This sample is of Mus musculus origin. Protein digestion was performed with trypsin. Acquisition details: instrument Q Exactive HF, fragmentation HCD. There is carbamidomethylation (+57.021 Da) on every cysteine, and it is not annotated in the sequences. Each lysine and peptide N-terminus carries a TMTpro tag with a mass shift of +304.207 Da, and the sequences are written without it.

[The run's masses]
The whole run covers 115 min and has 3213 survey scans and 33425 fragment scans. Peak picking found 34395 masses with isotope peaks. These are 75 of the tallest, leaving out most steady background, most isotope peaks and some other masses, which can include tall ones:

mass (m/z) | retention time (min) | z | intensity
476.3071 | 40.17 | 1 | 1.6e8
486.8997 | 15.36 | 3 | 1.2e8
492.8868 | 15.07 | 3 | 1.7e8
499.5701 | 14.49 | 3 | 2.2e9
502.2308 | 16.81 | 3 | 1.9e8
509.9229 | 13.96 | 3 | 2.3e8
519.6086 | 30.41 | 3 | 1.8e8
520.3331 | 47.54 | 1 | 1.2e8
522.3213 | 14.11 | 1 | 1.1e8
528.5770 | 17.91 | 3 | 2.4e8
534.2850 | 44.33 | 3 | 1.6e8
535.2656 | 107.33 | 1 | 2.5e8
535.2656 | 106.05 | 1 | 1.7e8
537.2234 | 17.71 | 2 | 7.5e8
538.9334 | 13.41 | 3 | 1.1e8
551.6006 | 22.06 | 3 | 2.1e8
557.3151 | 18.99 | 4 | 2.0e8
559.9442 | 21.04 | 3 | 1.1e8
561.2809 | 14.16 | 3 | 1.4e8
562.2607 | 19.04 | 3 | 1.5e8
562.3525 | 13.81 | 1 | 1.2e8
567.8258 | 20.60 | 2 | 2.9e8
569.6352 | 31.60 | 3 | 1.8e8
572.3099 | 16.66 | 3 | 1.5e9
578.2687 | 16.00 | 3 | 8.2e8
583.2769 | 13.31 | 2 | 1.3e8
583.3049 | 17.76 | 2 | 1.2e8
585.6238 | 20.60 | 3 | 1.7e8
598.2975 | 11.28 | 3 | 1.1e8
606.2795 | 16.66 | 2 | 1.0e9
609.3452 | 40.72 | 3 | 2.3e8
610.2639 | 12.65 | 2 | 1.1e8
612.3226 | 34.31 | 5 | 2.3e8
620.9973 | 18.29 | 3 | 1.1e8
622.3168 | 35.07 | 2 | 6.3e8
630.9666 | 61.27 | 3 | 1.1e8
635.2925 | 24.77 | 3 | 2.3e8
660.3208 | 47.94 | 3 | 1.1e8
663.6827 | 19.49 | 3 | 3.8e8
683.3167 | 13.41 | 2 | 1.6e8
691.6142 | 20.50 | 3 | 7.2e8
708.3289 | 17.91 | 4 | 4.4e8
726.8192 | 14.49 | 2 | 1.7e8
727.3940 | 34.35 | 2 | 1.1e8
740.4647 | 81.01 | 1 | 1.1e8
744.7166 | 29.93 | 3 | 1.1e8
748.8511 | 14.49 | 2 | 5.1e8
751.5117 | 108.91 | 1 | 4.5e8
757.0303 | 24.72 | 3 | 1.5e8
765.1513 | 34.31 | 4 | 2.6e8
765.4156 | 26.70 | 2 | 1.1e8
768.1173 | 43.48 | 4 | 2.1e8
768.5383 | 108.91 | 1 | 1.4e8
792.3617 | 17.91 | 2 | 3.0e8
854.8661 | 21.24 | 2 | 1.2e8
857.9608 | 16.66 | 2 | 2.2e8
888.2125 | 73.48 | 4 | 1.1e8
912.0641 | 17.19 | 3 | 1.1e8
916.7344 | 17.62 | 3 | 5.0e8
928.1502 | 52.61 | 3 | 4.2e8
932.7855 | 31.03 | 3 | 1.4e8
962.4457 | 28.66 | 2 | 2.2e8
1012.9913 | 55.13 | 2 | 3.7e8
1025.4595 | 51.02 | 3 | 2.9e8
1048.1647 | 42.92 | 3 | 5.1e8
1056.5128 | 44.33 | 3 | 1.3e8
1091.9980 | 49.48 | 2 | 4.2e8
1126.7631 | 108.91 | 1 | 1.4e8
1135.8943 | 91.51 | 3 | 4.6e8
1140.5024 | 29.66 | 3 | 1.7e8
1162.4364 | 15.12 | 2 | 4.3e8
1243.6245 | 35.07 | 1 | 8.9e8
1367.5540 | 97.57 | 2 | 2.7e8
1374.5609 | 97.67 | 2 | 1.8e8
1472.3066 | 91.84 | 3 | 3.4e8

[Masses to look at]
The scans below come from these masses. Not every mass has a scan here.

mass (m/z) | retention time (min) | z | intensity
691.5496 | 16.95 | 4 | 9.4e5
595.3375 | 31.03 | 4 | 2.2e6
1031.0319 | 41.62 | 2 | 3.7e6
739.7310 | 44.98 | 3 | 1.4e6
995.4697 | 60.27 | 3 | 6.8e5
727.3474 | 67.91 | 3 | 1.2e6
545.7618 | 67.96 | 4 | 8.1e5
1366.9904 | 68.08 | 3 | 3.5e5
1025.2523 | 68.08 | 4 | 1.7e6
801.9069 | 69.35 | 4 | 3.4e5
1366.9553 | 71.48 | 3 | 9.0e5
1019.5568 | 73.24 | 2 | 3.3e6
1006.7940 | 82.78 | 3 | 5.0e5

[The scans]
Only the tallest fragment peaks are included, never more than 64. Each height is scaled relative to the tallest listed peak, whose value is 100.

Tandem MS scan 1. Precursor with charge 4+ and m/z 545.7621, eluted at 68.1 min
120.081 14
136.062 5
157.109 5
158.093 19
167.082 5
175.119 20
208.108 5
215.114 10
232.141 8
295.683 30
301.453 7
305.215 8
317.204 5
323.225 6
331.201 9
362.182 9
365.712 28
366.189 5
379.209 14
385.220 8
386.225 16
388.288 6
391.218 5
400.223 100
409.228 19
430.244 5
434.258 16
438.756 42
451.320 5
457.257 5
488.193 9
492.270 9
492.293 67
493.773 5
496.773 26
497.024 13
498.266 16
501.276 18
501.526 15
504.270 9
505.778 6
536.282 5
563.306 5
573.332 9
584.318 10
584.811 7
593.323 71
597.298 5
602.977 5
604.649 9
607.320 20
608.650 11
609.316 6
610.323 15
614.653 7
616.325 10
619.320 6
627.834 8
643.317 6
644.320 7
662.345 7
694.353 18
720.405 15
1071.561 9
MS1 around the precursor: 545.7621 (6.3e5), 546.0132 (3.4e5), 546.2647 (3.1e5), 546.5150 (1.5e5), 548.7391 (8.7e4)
Putative peptide: ERAS[Phospho]S[Phospho]PPDRIDIFGR (almost certain)
Annotated peaks: 593.323 (y10²⁺) | 492.293 (y4) | 438.756 (y7²⁺) | 295.683 (b2²⁺) | 365.712 (b4-H3PO4²⁺) | 175.119 (y1) | 607.320 (y5) | 158.093 (y1-NH3) | 694.353 (int. PPDRID) | 434.258 (b1) | 720.405 (y6) | 120.081 (imm. F) | 379.209 (y3) | 215.114 (y2-NH3) | 584.318 (y10-H2O²⁺) | 362.182 (y3-NH3) | 573.332 (b2-NH3) | 331.201 (b3²⁺) | 1071.561 (y9-NH3) | 627.834 (y11-H3PO4²⁺) | 385.220 (int. DRI) | 305.215 (cleaved tag) | 232.141 (y2) | 584.811 (y10-NH3²⁺) | 597.298 (int. PDRID) | 430.244 (y7-NH3²⁺) | 536.282 (y9-NH3²⁺) | 157.109 (y1-H2O)

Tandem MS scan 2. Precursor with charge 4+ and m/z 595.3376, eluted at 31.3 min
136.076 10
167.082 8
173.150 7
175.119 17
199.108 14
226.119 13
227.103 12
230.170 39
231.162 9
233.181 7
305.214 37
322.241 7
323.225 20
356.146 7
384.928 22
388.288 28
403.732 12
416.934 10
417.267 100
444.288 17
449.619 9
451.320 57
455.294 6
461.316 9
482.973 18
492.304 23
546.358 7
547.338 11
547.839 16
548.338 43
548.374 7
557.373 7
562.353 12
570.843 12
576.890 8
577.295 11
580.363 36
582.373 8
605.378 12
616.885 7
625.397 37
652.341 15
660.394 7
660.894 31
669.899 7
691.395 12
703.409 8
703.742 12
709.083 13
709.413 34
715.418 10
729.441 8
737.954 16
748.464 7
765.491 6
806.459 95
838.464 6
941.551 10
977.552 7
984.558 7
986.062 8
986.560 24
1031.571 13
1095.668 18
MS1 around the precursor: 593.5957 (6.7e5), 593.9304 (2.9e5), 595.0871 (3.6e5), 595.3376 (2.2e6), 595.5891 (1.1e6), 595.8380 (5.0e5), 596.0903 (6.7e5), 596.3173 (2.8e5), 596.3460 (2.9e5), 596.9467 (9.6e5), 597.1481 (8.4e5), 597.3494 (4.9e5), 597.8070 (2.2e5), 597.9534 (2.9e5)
Putative peptide: RISSKS[Phospho]PQPEEK (almost certain)
Annotated peaks: 806.459 (y4) | 451.320 (y1) | 625.397 (b6-H3PO4²⁺) | 305.214 (cleaved tag) | 580.363 (y2) | 737.954 (b8-H3PO4²⁺) | 1031.571 (y6) | 403.732 (y4²⁺) | 570.843 (parent-H3PO4⁴⁺) | 691.395 (y3-H2O) | 562.353 (y2-H2O) | 231.162 (b1²⁺) | 461.316 (b1) | 582.373 (b5-NH3²⁺) | 557.373 (b2-NH3) | 356.146 (int. PEE) | 748.464 (b4)

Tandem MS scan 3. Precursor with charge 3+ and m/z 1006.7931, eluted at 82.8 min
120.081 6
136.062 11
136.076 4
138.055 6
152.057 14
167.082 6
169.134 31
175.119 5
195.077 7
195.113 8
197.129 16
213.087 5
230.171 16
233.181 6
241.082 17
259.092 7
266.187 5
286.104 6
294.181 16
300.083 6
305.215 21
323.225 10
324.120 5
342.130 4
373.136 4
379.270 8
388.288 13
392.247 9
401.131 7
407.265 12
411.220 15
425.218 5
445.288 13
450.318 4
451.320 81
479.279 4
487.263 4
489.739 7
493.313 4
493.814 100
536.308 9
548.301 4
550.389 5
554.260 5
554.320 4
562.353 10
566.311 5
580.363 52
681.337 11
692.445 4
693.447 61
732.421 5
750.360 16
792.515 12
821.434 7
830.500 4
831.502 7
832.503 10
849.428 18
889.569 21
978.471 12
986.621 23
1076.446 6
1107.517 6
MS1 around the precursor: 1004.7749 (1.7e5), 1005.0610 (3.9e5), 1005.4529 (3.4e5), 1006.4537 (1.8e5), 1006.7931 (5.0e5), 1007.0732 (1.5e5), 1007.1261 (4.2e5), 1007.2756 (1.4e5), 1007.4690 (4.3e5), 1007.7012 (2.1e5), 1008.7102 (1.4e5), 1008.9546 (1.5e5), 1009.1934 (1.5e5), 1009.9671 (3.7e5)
Putative peptide: SSSDS[Phospho]VEEET[Phospho]VDSDTPPVLEK (less likely); alternatively SSSDS[Phospho]VEEETVDS[Phospho]DTPPVLEK (less likely); alternatively SSSDS[Phospho]VEEETVDSDT[Phospho]PPVLEK (less likely)
The peaks do not settle the modification site.
Annotated peaks (best match): 493.814 (y6²⁺) | 451.320 (y1) | 693.447 (y3) | 580.363 (y2) | 169.134 (int. PV-CO) | 986.621 (y6) | 889.569 (y5) | 305.215 (cleaved tag) | 849.428 (b6-H3PO4) | 241.082 (int. EE-H2O) | 197.129 (int. PV) | 750.360 (b5-H3PO4) | 294.181 (int. PPV) | 445.288 (y5²⁺) | 978.471 (b7-H3PO4) | 792.515 (y4) | 407.265 (int. PPVL) | 681.337 (b4) | 562.353 (y2-H2O) | 536.308 (int. PPVLE) | 392.247 (b1) | 195.113 (int. PP) | 259.092 (int. EE) | 1107.517 (b8-H3PO4) | 1076.446 (b7) | 566.311 (b3) | 548.301 (b3-H2O) | 479.279 (b2)

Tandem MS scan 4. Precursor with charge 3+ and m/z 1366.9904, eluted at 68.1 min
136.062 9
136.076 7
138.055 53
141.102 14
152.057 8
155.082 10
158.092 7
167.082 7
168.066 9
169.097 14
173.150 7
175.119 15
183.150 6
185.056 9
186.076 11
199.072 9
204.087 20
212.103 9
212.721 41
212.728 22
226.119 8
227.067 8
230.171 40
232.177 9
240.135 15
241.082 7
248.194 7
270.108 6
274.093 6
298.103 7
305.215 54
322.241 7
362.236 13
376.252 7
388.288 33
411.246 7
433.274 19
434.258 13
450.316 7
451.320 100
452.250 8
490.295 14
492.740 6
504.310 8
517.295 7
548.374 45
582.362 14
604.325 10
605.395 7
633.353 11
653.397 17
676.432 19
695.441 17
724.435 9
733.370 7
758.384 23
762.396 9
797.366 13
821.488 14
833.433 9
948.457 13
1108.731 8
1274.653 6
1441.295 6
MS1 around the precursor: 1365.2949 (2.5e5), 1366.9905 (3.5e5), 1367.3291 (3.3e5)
Putative peptide: GAAEEADS[Phospho]EDS[Phospho]DAEEKPVKQEDFPK isolated at M+1 (more likely than not); alternatively GAAEEADS[Phospho]EDS[Phospho]DAEEKPVKQ[Deamidated]EDFPK (less likely)
The 1 Da shift has two readings: isotope or deamidation.
Annotated peaks (best match): 451.320 (y1) | 305.215 (cleaved tag) | 548.374 (y2) | 433.274 (b2) | 695.441 (y3) | 362.236 (b1) | 948.457 (b7) | 633.353 (b4) | 762.396 (b5) | 833.433 (b6) | 504.310 (b3)

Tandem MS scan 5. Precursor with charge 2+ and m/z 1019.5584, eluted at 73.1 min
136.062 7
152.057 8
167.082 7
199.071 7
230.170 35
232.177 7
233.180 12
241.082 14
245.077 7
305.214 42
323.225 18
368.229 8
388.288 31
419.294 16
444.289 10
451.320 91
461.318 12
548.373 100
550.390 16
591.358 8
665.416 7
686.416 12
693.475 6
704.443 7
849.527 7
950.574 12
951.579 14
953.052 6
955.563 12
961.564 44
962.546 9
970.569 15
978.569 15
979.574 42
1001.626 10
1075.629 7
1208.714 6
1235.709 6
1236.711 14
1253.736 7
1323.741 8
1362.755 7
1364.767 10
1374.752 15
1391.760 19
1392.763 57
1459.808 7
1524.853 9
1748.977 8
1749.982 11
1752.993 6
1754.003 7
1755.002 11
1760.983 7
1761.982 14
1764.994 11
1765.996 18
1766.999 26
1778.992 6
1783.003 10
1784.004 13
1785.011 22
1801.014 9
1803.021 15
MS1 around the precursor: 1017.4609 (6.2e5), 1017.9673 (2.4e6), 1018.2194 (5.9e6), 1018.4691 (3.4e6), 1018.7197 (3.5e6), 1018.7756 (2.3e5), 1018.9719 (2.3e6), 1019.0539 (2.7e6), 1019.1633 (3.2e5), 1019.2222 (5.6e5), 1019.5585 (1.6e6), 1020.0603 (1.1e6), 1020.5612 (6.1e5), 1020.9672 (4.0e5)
Putative peptide: RFIQELSGSS[Phospho]PK isolated at M+1 (more likely than not); alternatively RFIQELSGS[Phospho]SPK isolated at M+1 (less likely)
The peaks do not settle the modification site.
Annotated peaks (best match): 548.373 (y2) | 451.320 (y1) | 1392.763 (b10-H3PO4+i) | 961.564 (y7-H3PO4) | 979.574 (b5+i) | 305.214 (cleaved tag) | 1391.760 (b10-H3PO4) | 978.569 (b5) | 951.579 (a5+i) | 1236.711 (b8+i) | 950.574 (a5) | 461.318 (b1) | 591.358 (b2-NH3) | 704.443 (b3-NH3) | 849.527 (b4) | 1235.709 (b8) | 693.475 (a3)

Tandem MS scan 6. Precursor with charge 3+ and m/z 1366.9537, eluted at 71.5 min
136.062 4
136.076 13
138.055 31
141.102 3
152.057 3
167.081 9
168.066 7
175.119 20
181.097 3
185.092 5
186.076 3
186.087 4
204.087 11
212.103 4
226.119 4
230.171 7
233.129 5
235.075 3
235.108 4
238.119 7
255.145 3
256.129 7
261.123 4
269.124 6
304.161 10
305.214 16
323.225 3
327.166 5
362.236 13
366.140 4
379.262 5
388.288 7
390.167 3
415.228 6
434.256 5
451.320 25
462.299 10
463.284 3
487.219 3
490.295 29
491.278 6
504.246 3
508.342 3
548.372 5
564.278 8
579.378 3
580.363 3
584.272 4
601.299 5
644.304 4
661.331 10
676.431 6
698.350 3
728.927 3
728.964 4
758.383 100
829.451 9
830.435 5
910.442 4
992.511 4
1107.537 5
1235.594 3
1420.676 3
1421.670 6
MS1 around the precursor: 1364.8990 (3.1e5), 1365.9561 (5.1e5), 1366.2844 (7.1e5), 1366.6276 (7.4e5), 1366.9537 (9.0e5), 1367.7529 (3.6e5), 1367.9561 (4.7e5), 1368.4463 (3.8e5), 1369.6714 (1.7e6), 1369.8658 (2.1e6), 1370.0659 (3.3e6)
Putative peptide: GQPGSAYDGTGQPSAAYLSM[Oxidation]SQGAVANANST[Phospho]PPPYER isolated at M+1 (less likely); alternatively GQPGSAY[Phospho]DGTGQPSAAYLSM[Oxidation]SQGAVANANSTPPPYER isolated at M+1 (less likely); alternatively GQPGSAYDGTGQPSAAYLSM[Oxidation]SQGAVANANS[Phospho]TPPPYER isolated at M+1 (less likely)
The peaks do not settle the modification site.
Annotated peaks (best match): 758.383 (y6) | 490.295 (b2) | 175.119 (y1) | 305.214 (cleaved tag) | 136.076 (imm. Y) | 362.236 (b1) | 304.161 (y2) | 661.331 (y5) | 462.299 (a2) | 167.081 (int. PS-H2O) | 564.278 (y4) | 256.129 (int. PSA) | 238.119 (int. PSA-H2O) | 233.129 (int. PY-CO) | 185.092 (int. PS) | 327.166 (int. PSAA) | 261.123 (int. PY) | 644.304 (y5-NH3) | 226.119 (int. QP) | 584.272 (int. PPPYE) | 235.108 (int. AY) | 186.087 (int. GQ) | 390.167 (int. PYE) | 487.219 (int. PPYE) | 235.075 (int. SM[Oxidation])

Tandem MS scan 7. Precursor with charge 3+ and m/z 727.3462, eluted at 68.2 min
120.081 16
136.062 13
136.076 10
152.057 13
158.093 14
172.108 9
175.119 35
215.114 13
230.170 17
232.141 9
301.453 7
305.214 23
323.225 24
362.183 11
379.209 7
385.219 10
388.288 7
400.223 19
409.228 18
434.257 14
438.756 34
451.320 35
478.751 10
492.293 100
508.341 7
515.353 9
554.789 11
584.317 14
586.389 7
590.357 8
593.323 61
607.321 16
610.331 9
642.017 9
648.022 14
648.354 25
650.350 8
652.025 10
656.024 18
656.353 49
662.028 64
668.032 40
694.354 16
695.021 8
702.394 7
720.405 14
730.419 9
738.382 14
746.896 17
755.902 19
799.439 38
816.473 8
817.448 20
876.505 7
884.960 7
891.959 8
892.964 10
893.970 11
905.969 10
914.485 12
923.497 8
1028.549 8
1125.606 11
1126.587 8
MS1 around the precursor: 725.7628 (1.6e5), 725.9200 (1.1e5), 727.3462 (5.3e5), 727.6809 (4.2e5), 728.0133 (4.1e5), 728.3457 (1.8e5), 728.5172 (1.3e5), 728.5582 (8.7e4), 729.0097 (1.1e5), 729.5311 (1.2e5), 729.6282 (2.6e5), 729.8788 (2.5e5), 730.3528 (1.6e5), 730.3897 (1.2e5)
Same neutral mass as scan 1, in a different charge state and at about the same time. Shared peaks include scan 1's y1, y2, y3, y4, y5, y6, y7²⁺ and y10²⁺.
Putative peptide: ERAS[Phospho]S[Phospho]PPDRIDIFGR (almost certain)
Annotated peaks: 492.293 (y4) | 593.323 (y10²⁺) | 175.119 (y1) | 438.756 (y7²⁺) | 305.214 (cleaved tag) | 607.321 (y5) | 120.081 (imm. F) | 694.354 (int. PPDRID) | 158.093 (y1-NH3) | 584.317 (y10-H2O²⁺) | 720.405 (y6) | 434.257 (b1) | 215.114 (y2-NH3) | 362.183 (y3-NH3) | 385.219 (int. DRI) | 730.419 (b4-H3PO4) | 232.141 (y2) | 590.357 (b2) | 379.209 (y3) | 702.394 (y6-H2O) | 876.505 (y7)

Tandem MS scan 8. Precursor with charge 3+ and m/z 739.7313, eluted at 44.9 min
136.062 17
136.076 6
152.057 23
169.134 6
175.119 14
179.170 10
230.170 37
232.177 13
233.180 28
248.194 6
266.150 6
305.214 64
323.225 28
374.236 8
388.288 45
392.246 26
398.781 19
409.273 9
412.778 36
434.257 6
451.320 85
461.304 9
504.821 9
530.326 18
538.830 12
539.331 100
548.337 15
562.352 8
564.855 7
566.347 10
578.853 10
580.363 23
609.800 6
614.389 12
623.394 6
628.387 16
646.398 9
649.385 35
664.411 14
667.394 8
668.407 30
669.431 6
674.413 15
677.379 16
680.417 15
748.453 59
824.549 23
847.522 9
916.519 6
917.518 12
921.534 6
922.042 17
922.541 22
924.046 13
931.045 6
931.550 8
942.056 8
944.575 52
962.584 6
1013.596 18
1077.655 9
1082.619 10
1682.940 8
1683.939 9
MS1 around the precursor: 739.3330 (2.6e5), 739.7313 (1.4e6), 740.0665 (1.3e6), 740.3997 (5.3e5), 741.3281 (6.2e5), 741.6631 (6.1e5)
Putative peptide: SKPSS[Phospho]PVVS[Phospho]EK (almost certain)
Annotated peaks: 539.331 (b5-H3PO4²⁺) | 451.320 (y1) | 305.214 (cleaved tag) | 748.453 (y4-H3PO4) | 944.575 (y6-H3PO4) | 412.778 (b2²⁺) | 649.385 (y3-H3PO4) | 392.246 (b1) | 580.363 (y2) | 824.549 (b2) | 677.379 (b7-H2O²⁺) | 1077.655 (b5-H3PO4) | 504.821 (b4²⁺) | 461.304 (b3²⁺) | 847.522 (y5-H3PO4) | 562.352 (y2-H2O)

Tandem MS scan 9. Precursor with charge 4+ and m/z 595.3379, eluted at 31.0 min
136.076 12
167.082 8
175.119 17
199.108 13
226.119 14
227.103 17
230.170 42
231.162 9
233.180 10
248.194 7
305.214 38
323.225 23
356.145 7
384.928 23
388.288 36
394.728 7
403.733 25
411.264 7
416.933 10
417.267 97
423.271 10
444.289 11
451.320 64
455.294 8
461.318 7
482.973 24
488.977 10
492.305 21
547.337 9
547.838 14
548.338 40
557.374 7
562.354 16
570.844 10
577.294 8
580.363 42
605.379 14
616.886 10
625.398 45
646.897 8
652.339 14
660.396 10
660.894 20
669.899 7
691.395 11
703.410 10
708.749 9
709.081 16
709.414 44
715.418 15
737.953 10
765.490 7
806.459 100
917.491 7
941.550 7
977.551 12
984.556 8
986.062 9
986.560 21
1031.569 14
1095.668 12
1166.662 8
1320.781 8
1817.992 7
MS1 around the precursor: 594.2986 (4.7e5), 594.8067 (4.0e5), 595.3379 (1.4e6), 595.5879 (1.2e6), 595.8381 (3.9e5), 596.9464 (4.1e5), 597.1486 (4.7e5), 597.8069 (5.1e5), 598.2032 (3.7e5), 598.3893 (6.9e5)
The same precursor as scan 2 and at about the same time. The peaks in common include scan 2's b1, b1²⁺, y1, y2, y4, y4²⁺ and y6.
Putative peptide: RISSKS[Phospho]PQPEEK (more likely than not); alternatively RIS[Phospho]SKSPQPEEK (less likely); alternatively RISS[Phospho]KSPQPEEK (less likely)
The peaks do not settle the modification site.
Annotated peaks (best match): 806.459 (y4) | 451.320 (y1) | 625.398 (b6-H3PO4²⁺) | 580.363 (y2) | 305.214 (cleaved tag) | 403.733 (y4²⁺) | 562.354 (y2-H2O) | 1031.569 (y6) | 691.395 (y3-H2O) | 737.953 (b8-H3PO4²⁺) | 570.844 (parent-H3PO4⁴⁺) | 231.162 (b1²⁺) | 917.491 (y5-NH3) | 461.318 (b1) | 557.374 (b2-NH3) | 394.728 (y4-H2O²⁺) | 356.145 (int. PEE)

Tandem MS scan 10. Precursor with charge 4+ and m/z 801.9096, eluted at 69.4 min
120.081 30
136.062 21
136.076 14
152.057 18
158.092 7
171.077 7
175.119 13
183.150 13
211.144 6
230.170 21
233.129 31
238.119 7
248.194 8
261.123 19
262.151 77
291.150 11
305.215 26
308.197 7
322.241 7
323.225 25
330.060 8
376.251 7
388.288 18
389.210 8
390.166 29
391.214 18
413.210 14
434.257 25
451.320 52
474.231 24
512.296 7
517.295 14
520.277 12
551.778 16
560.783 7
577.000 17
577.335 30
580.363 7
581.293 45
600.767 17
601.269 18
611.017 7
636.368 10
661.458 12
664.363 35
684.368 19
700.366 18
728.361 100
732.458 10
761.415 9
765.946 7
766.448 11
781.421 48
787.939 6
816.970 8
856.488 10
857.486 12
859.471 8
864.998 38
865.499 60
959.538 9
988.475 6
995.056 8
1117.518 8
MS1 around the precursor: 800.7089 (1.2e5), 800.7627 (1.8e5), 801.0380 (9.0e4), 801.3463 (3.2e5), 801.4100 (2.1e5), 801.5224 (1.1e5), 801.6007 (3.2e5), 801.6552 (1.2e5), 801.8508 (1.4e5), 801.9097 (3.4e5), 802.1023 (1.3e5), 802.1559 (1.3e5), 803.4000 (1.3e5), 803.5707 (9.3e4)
Putative peptide: EM[Oxidation]FPYEASTPTGIS[Phospho]ASCRRPIK isolated at M+2 (about even); alternatively EM[Oxidation]FPYEASTPTGISAS[Phospho]CRRPIK isolated at M+2 (less likely)
The peaks do not settle the modification site.
Annotated peaks (best match): 728.361 (b3) | 865.499 (y13-H3PO4²⁺+i) | 451.320 (y1) | 581.293 (b2) | 864.998 (y13-H3PO4²⁺) | 664.363 (b3-CH4SO) | 120.081 (imm. F) | 390.166 (int. PYE) | 305.215 (cleaved tag) | 434.257 (b1) | 700.366 (a3) | 517.295 (b2-CH4SO) | 136.076 (imm. Y) | 661.458 (y3) | 766.448 (y11-H3PO4²⁺+i) | 761.415 (b4-CH4SO) | 1117.518 (b6) | 765.946 (y11-H3PO4²⁺) | 988.475 (b5)

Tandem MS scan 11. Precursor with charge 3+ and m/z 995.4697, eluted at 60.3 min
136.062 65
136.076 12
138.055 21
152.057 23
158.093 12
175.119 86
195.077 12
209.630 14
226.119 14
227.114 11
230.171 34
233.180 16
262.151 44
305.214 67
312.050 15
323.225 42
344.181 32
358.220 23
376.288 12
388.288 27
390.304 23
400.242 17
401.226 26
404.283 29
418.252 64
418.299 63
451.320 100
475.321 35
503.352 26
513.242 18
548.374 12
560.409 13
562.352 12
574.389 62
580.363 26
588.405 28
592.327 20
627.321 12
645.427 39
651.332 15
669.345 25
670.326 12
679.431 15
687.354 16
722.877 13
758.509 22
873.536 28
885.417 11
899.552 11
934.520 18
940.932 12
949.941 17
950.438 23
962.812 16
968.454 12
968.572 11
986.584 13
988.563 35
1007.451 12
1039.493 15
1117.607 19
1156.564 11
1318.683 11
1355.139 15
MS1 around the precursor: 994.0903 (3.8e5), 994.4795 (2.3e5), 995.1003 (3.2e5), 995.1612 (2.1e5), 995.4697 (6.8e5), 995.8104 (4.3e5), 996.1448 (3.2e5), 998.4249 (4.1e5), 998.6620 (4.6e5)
Putative peptide: LGLGLDDESNNQQAAATQS[Phospho]PGDSRR (highly likely); alternatively LGLGLDDESNNQQAAAT[Phospho]QSPGDSRR (less likely)
The peaks do not settle the modification site.
Annotated peaks (best match): 175.119 (y1) | 305.214 (cleaved tag) | 418.252 (y3) | 418.299 (b1) | 645.427 (b4) | 475.321 (b2) | 988.563 (b7) | 344.181 (y6²⁺) | 588.405 (b3) | 873.536 (b6) | 401.226 (y3-NH3) | 669.345 (y6-H2O) | 950.438 (y18-H3PO4²⁺+i) | 390.304 (a1) | 758.509 (b5) | 1117.607 (b8) | 513.242 (int. PGDSR) | 400.242 (y3-H2O) | 949.941 (y18-H3PO4²⁺) | 962.812 (parent-H3PO4³⁺) | 687.354 (y6) | 209.630 (y3²⁺) | 560.409 (a3) | 670.326 (y6-NH3) | 158.093 (y1-NH3) | 1007.451 (y19-H3PO4²⁺) | 885.417 (y17-H3PO4²⁺) | 1318.683 (b10)

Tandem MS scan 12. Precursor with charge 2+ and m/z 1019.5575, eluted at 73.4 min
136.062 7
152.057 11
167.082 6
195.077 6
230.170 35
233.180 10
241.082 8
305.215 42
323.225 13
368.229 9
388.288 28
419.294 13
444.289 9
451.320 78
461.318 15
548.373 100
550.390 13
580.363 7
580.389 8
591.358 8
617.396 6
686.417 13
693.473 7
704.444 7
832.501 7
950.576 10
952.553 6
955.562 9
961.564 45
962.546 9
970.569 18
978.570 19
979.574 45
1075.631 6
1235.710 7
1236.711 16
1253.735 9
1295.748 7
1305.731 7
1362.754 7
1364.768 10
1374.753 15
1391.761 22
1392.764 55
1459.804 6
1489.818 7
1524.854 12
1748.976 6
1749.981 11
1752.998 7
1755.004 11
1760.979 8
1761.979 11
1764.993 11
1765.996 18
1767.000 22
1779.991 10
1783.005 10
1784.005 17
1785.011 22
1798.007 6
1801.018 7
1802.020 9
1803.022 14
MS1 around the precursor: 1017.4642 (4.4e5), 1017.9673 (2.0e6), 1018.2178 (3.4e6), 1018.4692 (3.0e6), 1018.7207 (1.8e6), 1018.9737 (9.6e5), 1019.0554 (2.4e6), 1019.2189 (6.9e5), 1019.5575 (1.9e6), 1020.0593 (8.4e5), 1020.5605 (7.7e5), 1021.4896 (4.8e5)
Putative peptide: RFIQELSGSS[Phospho]PK isolated at M+1 (highly likely)
Annotated peaks: 548.373 (y2) | 451.320 (y1) | 1392.764 (b10-H3PO4+i) | 979.574 (b5+i) | 961.564 (y7-H3PO4) | 305.215 (cleaved tag) | 1391.761 (b10-H3PO4) | 978.570 (b5) | 1236.711 (b8+i) | 461.318 (b1) | 950.576 (a5) | 591.358 (b2-NH3) | 580.389 (a2) | 704.444 (b3-NH3) | 832.501 (b4-NH3) | 693.473 (a3) | 1235.710 (b8) | 617.396 (y3-H3PO4)

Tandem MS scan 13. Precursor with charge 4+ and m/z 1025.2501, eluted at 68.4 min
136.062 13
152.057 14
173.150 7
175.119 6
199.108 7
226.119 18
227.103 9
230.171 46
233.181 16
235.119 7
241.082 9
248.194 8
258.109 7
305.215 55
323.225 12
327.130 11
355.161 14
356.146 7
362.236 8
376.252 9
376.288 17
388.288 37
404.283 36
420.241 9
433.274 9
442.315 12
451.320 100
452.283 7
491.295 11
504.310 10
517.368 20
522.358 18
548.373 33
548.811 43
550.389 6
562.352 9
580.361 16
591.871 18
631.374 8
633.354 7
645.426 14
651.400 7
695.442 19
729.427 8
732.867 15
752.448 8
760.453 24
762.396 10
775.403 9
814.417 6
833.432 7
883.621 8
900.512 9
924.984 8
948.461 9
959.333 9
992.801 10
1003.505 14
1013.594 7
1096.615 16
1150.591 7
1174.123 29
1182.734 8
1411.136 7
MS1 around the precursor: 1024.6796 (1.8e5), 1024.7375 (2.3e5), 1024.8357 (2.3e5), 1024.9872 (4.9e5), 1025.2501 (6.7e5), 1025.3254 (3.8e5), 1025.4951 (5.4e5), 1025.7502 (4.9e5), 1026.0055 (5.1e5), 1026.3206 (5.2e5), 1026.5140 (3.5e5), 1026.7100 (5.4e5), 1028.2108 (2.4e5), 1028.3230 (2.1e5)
Putative peptide: GAAEEADS[Phospho]EDS[Phospho]DAEEKPVKQEDFPK (highly likely)
Annotated peaks: 451.320 (y1) | 305.215 (cleaved tag) | 548.373 (y2) | 695.442 (y3) | 762.396 (b5) | 504.310 (b3) | 433.274 (b2) | 948.461 (b7) | 362.236 (b1) | 833.432 (b6) | 633.354 (b4)

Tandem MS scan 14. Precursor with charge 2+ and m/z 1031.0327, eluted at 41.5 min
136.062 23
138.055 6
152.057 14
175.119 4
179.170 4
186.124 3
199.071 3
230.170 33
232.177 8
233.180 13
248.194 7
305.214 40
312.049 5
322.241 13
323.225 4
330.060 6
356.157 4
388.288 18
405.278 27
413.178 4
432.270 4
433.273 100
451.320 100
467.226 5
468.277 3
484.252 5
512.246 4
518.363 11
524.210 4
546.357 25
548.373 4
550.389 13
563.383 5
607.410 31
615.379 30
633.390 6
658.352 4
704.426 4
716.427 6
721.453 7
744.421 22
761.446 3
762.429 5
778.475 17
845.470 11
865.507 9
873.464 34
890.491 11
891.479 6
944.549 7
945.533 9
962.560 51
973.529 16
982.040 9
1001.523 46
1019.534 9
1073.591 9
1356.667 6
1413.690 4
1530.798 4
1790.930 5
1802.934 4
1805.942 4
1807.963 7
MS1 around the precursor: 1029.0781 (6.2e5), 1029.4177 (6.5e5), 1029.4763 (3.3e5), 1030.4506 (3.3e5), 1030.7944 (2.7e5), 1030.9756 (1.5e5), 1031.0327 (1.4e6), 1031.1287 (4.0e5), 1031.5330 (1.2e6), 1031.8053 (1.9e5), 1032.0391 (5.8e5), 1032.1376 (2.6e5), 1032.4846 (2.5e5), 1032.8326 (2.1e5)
Putative peptide: QLS[Phospho]EEQPSGNGVK (almost certain)
Annotated peaks: 433.273 (b1) | 451.320 (y1) | 962.560 (y7) | 1001.523 (b6-H3PO4) | 305.214 (cleaved tag) | 873.464 (b5-H3PO4) | 607.410 (y3) | 615.379 (b3-H3PO4) | 405.278 (a1) | 546.357 (b2) | 744.421 (b4-H3PO4) | 778.475 (y5) | 550.389 (y2) | 518.363 (a2) | 1073.591 (y8-NH3) | 945.533 (y7-NH3) | 982.040 (parent-H3PO4²⁺) | 865.507 (y6) | 721.453 (y4) | 944.549 (y7-H2O) | 1356.667 (b10-H3PO4) | 512.246 (int. PSGNGV) | 1530.798 (y12-H3PO4) | 704.426 (y4-NH3) | 356.157 (int. PSGN) | 1413.690 (b11-H3PO4) | 413.178 (int. PSGNG) | 761.446 (y5-NH3)

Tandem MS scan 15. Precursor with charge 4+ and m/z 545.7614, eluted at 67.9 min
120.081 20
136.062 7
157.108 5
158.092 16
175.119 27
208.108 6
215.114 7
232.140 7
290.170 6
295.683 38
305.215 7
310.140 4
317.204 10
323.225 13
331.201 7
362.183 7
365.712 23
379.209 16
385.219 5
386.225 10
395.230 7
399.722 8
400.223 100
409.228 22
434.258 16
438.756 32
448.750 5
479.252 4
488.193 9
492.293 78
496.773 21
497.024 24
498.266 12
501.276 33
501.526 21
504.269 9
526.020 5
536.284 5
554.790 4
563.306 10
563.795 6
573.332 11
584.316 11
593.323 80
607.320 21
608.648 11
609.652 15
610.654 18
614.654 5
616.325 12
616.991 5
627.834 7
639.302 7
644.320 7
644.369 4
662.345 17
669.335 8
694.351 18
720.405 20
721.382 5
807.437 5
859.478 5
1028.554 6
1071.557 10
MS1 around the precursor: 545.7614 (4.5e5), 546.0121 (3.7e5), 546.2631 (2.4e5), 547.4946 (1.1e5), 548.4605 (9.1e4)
The same neutral mass as scan 7, at another charge and at about the same time. Shared peaks include scan 7's y1, y2, y3, y4, y5, y6, y7²⁺ and y10²⁺.
Putative peptide: ERAS[Phospho]S[Phospho]PPDRIDIFGR (almost certain)
Annotated peaks: 593.323 (y10²⁺) | 492.293 (y4) | 295.683 (b2²⁺) | 438.756 (y7²⁺) | 175.119 (y1) | 365.712 (b4-H3PO4²⁺) | 607.320 (y5) | 120.081 (imm. F) | 720.405 (y6) | 694.351 (int. PPDRID) | 158.092 (y1-NH3) | 379.209 (y3) | 434.258 (b1) | 573.332 (b2-NH3) | 584.316 (y10-H2O²⁺) | 1071.557 (y9-NH3) | 331.201 (b3²⁺) | 305.215 (cleaved tag) | 627.834 (y11-H3PO4²⁺) | 215.114 (y2-NH3) | 362.183 (y3-NH3) | 232.140 (y2) | 385.219 (int. DRI) | 859.478 (y7-NH3) | 536.284 (y9-NH3²⁺) | 157.108 (y1-H2O) | 310.140 (int. PPD) | 644.369 (b3-NH3)

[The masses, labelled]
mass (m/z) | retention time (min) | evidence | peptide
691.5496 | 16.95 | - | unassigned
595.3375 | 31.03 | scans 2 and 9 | RISSKS[Phospho]PQPEEK
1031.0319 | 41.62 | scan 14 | QLS[Phospho]EEQPSGNGVK
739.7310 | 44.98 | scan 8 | SKPSS[Phospho]PVVS[Phospho]EK
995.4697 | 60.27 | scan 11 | LGLGLDDESNNQQAAATQS[Phospho]PGDSRR (site uncertain)
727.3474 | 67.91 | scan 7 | ERAS[Phospho]S[Phospho]PPDRIDIFGR
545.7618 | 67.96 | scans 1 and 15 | ERAS[Phospho]S[Phospho]PPDRIDIFGR
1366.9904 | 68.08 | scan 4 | GAAEEADS[Phospho]EDS[Phospho]DAEEKPVKQEDFPK isolated at M+1 (uncertain)
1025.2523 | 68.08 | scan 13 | GAAEEADS[Phospho]EDS[Phospho]DAEEKPVKQEDFPK
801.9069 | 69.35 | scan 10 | EM[Oxidation]FPYEASTPTGIS[Phospho]ASCRRPIK isolated at M+2 (only a guess)
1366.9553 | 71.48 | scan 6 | GQPGSAYDGTGQPSAAYLSM[Oxidation]SQGAVANANST[Phospho]PPPYER isolated at M+1 (only a guess)
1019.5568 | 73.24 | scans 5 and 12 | RFIQELSGSS[Phospho]PK isolated at M+1
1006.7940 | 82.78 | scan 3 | SSSDS[Phospho]VEEET[Phospho]VDSDTPPVLEK (site uncertain)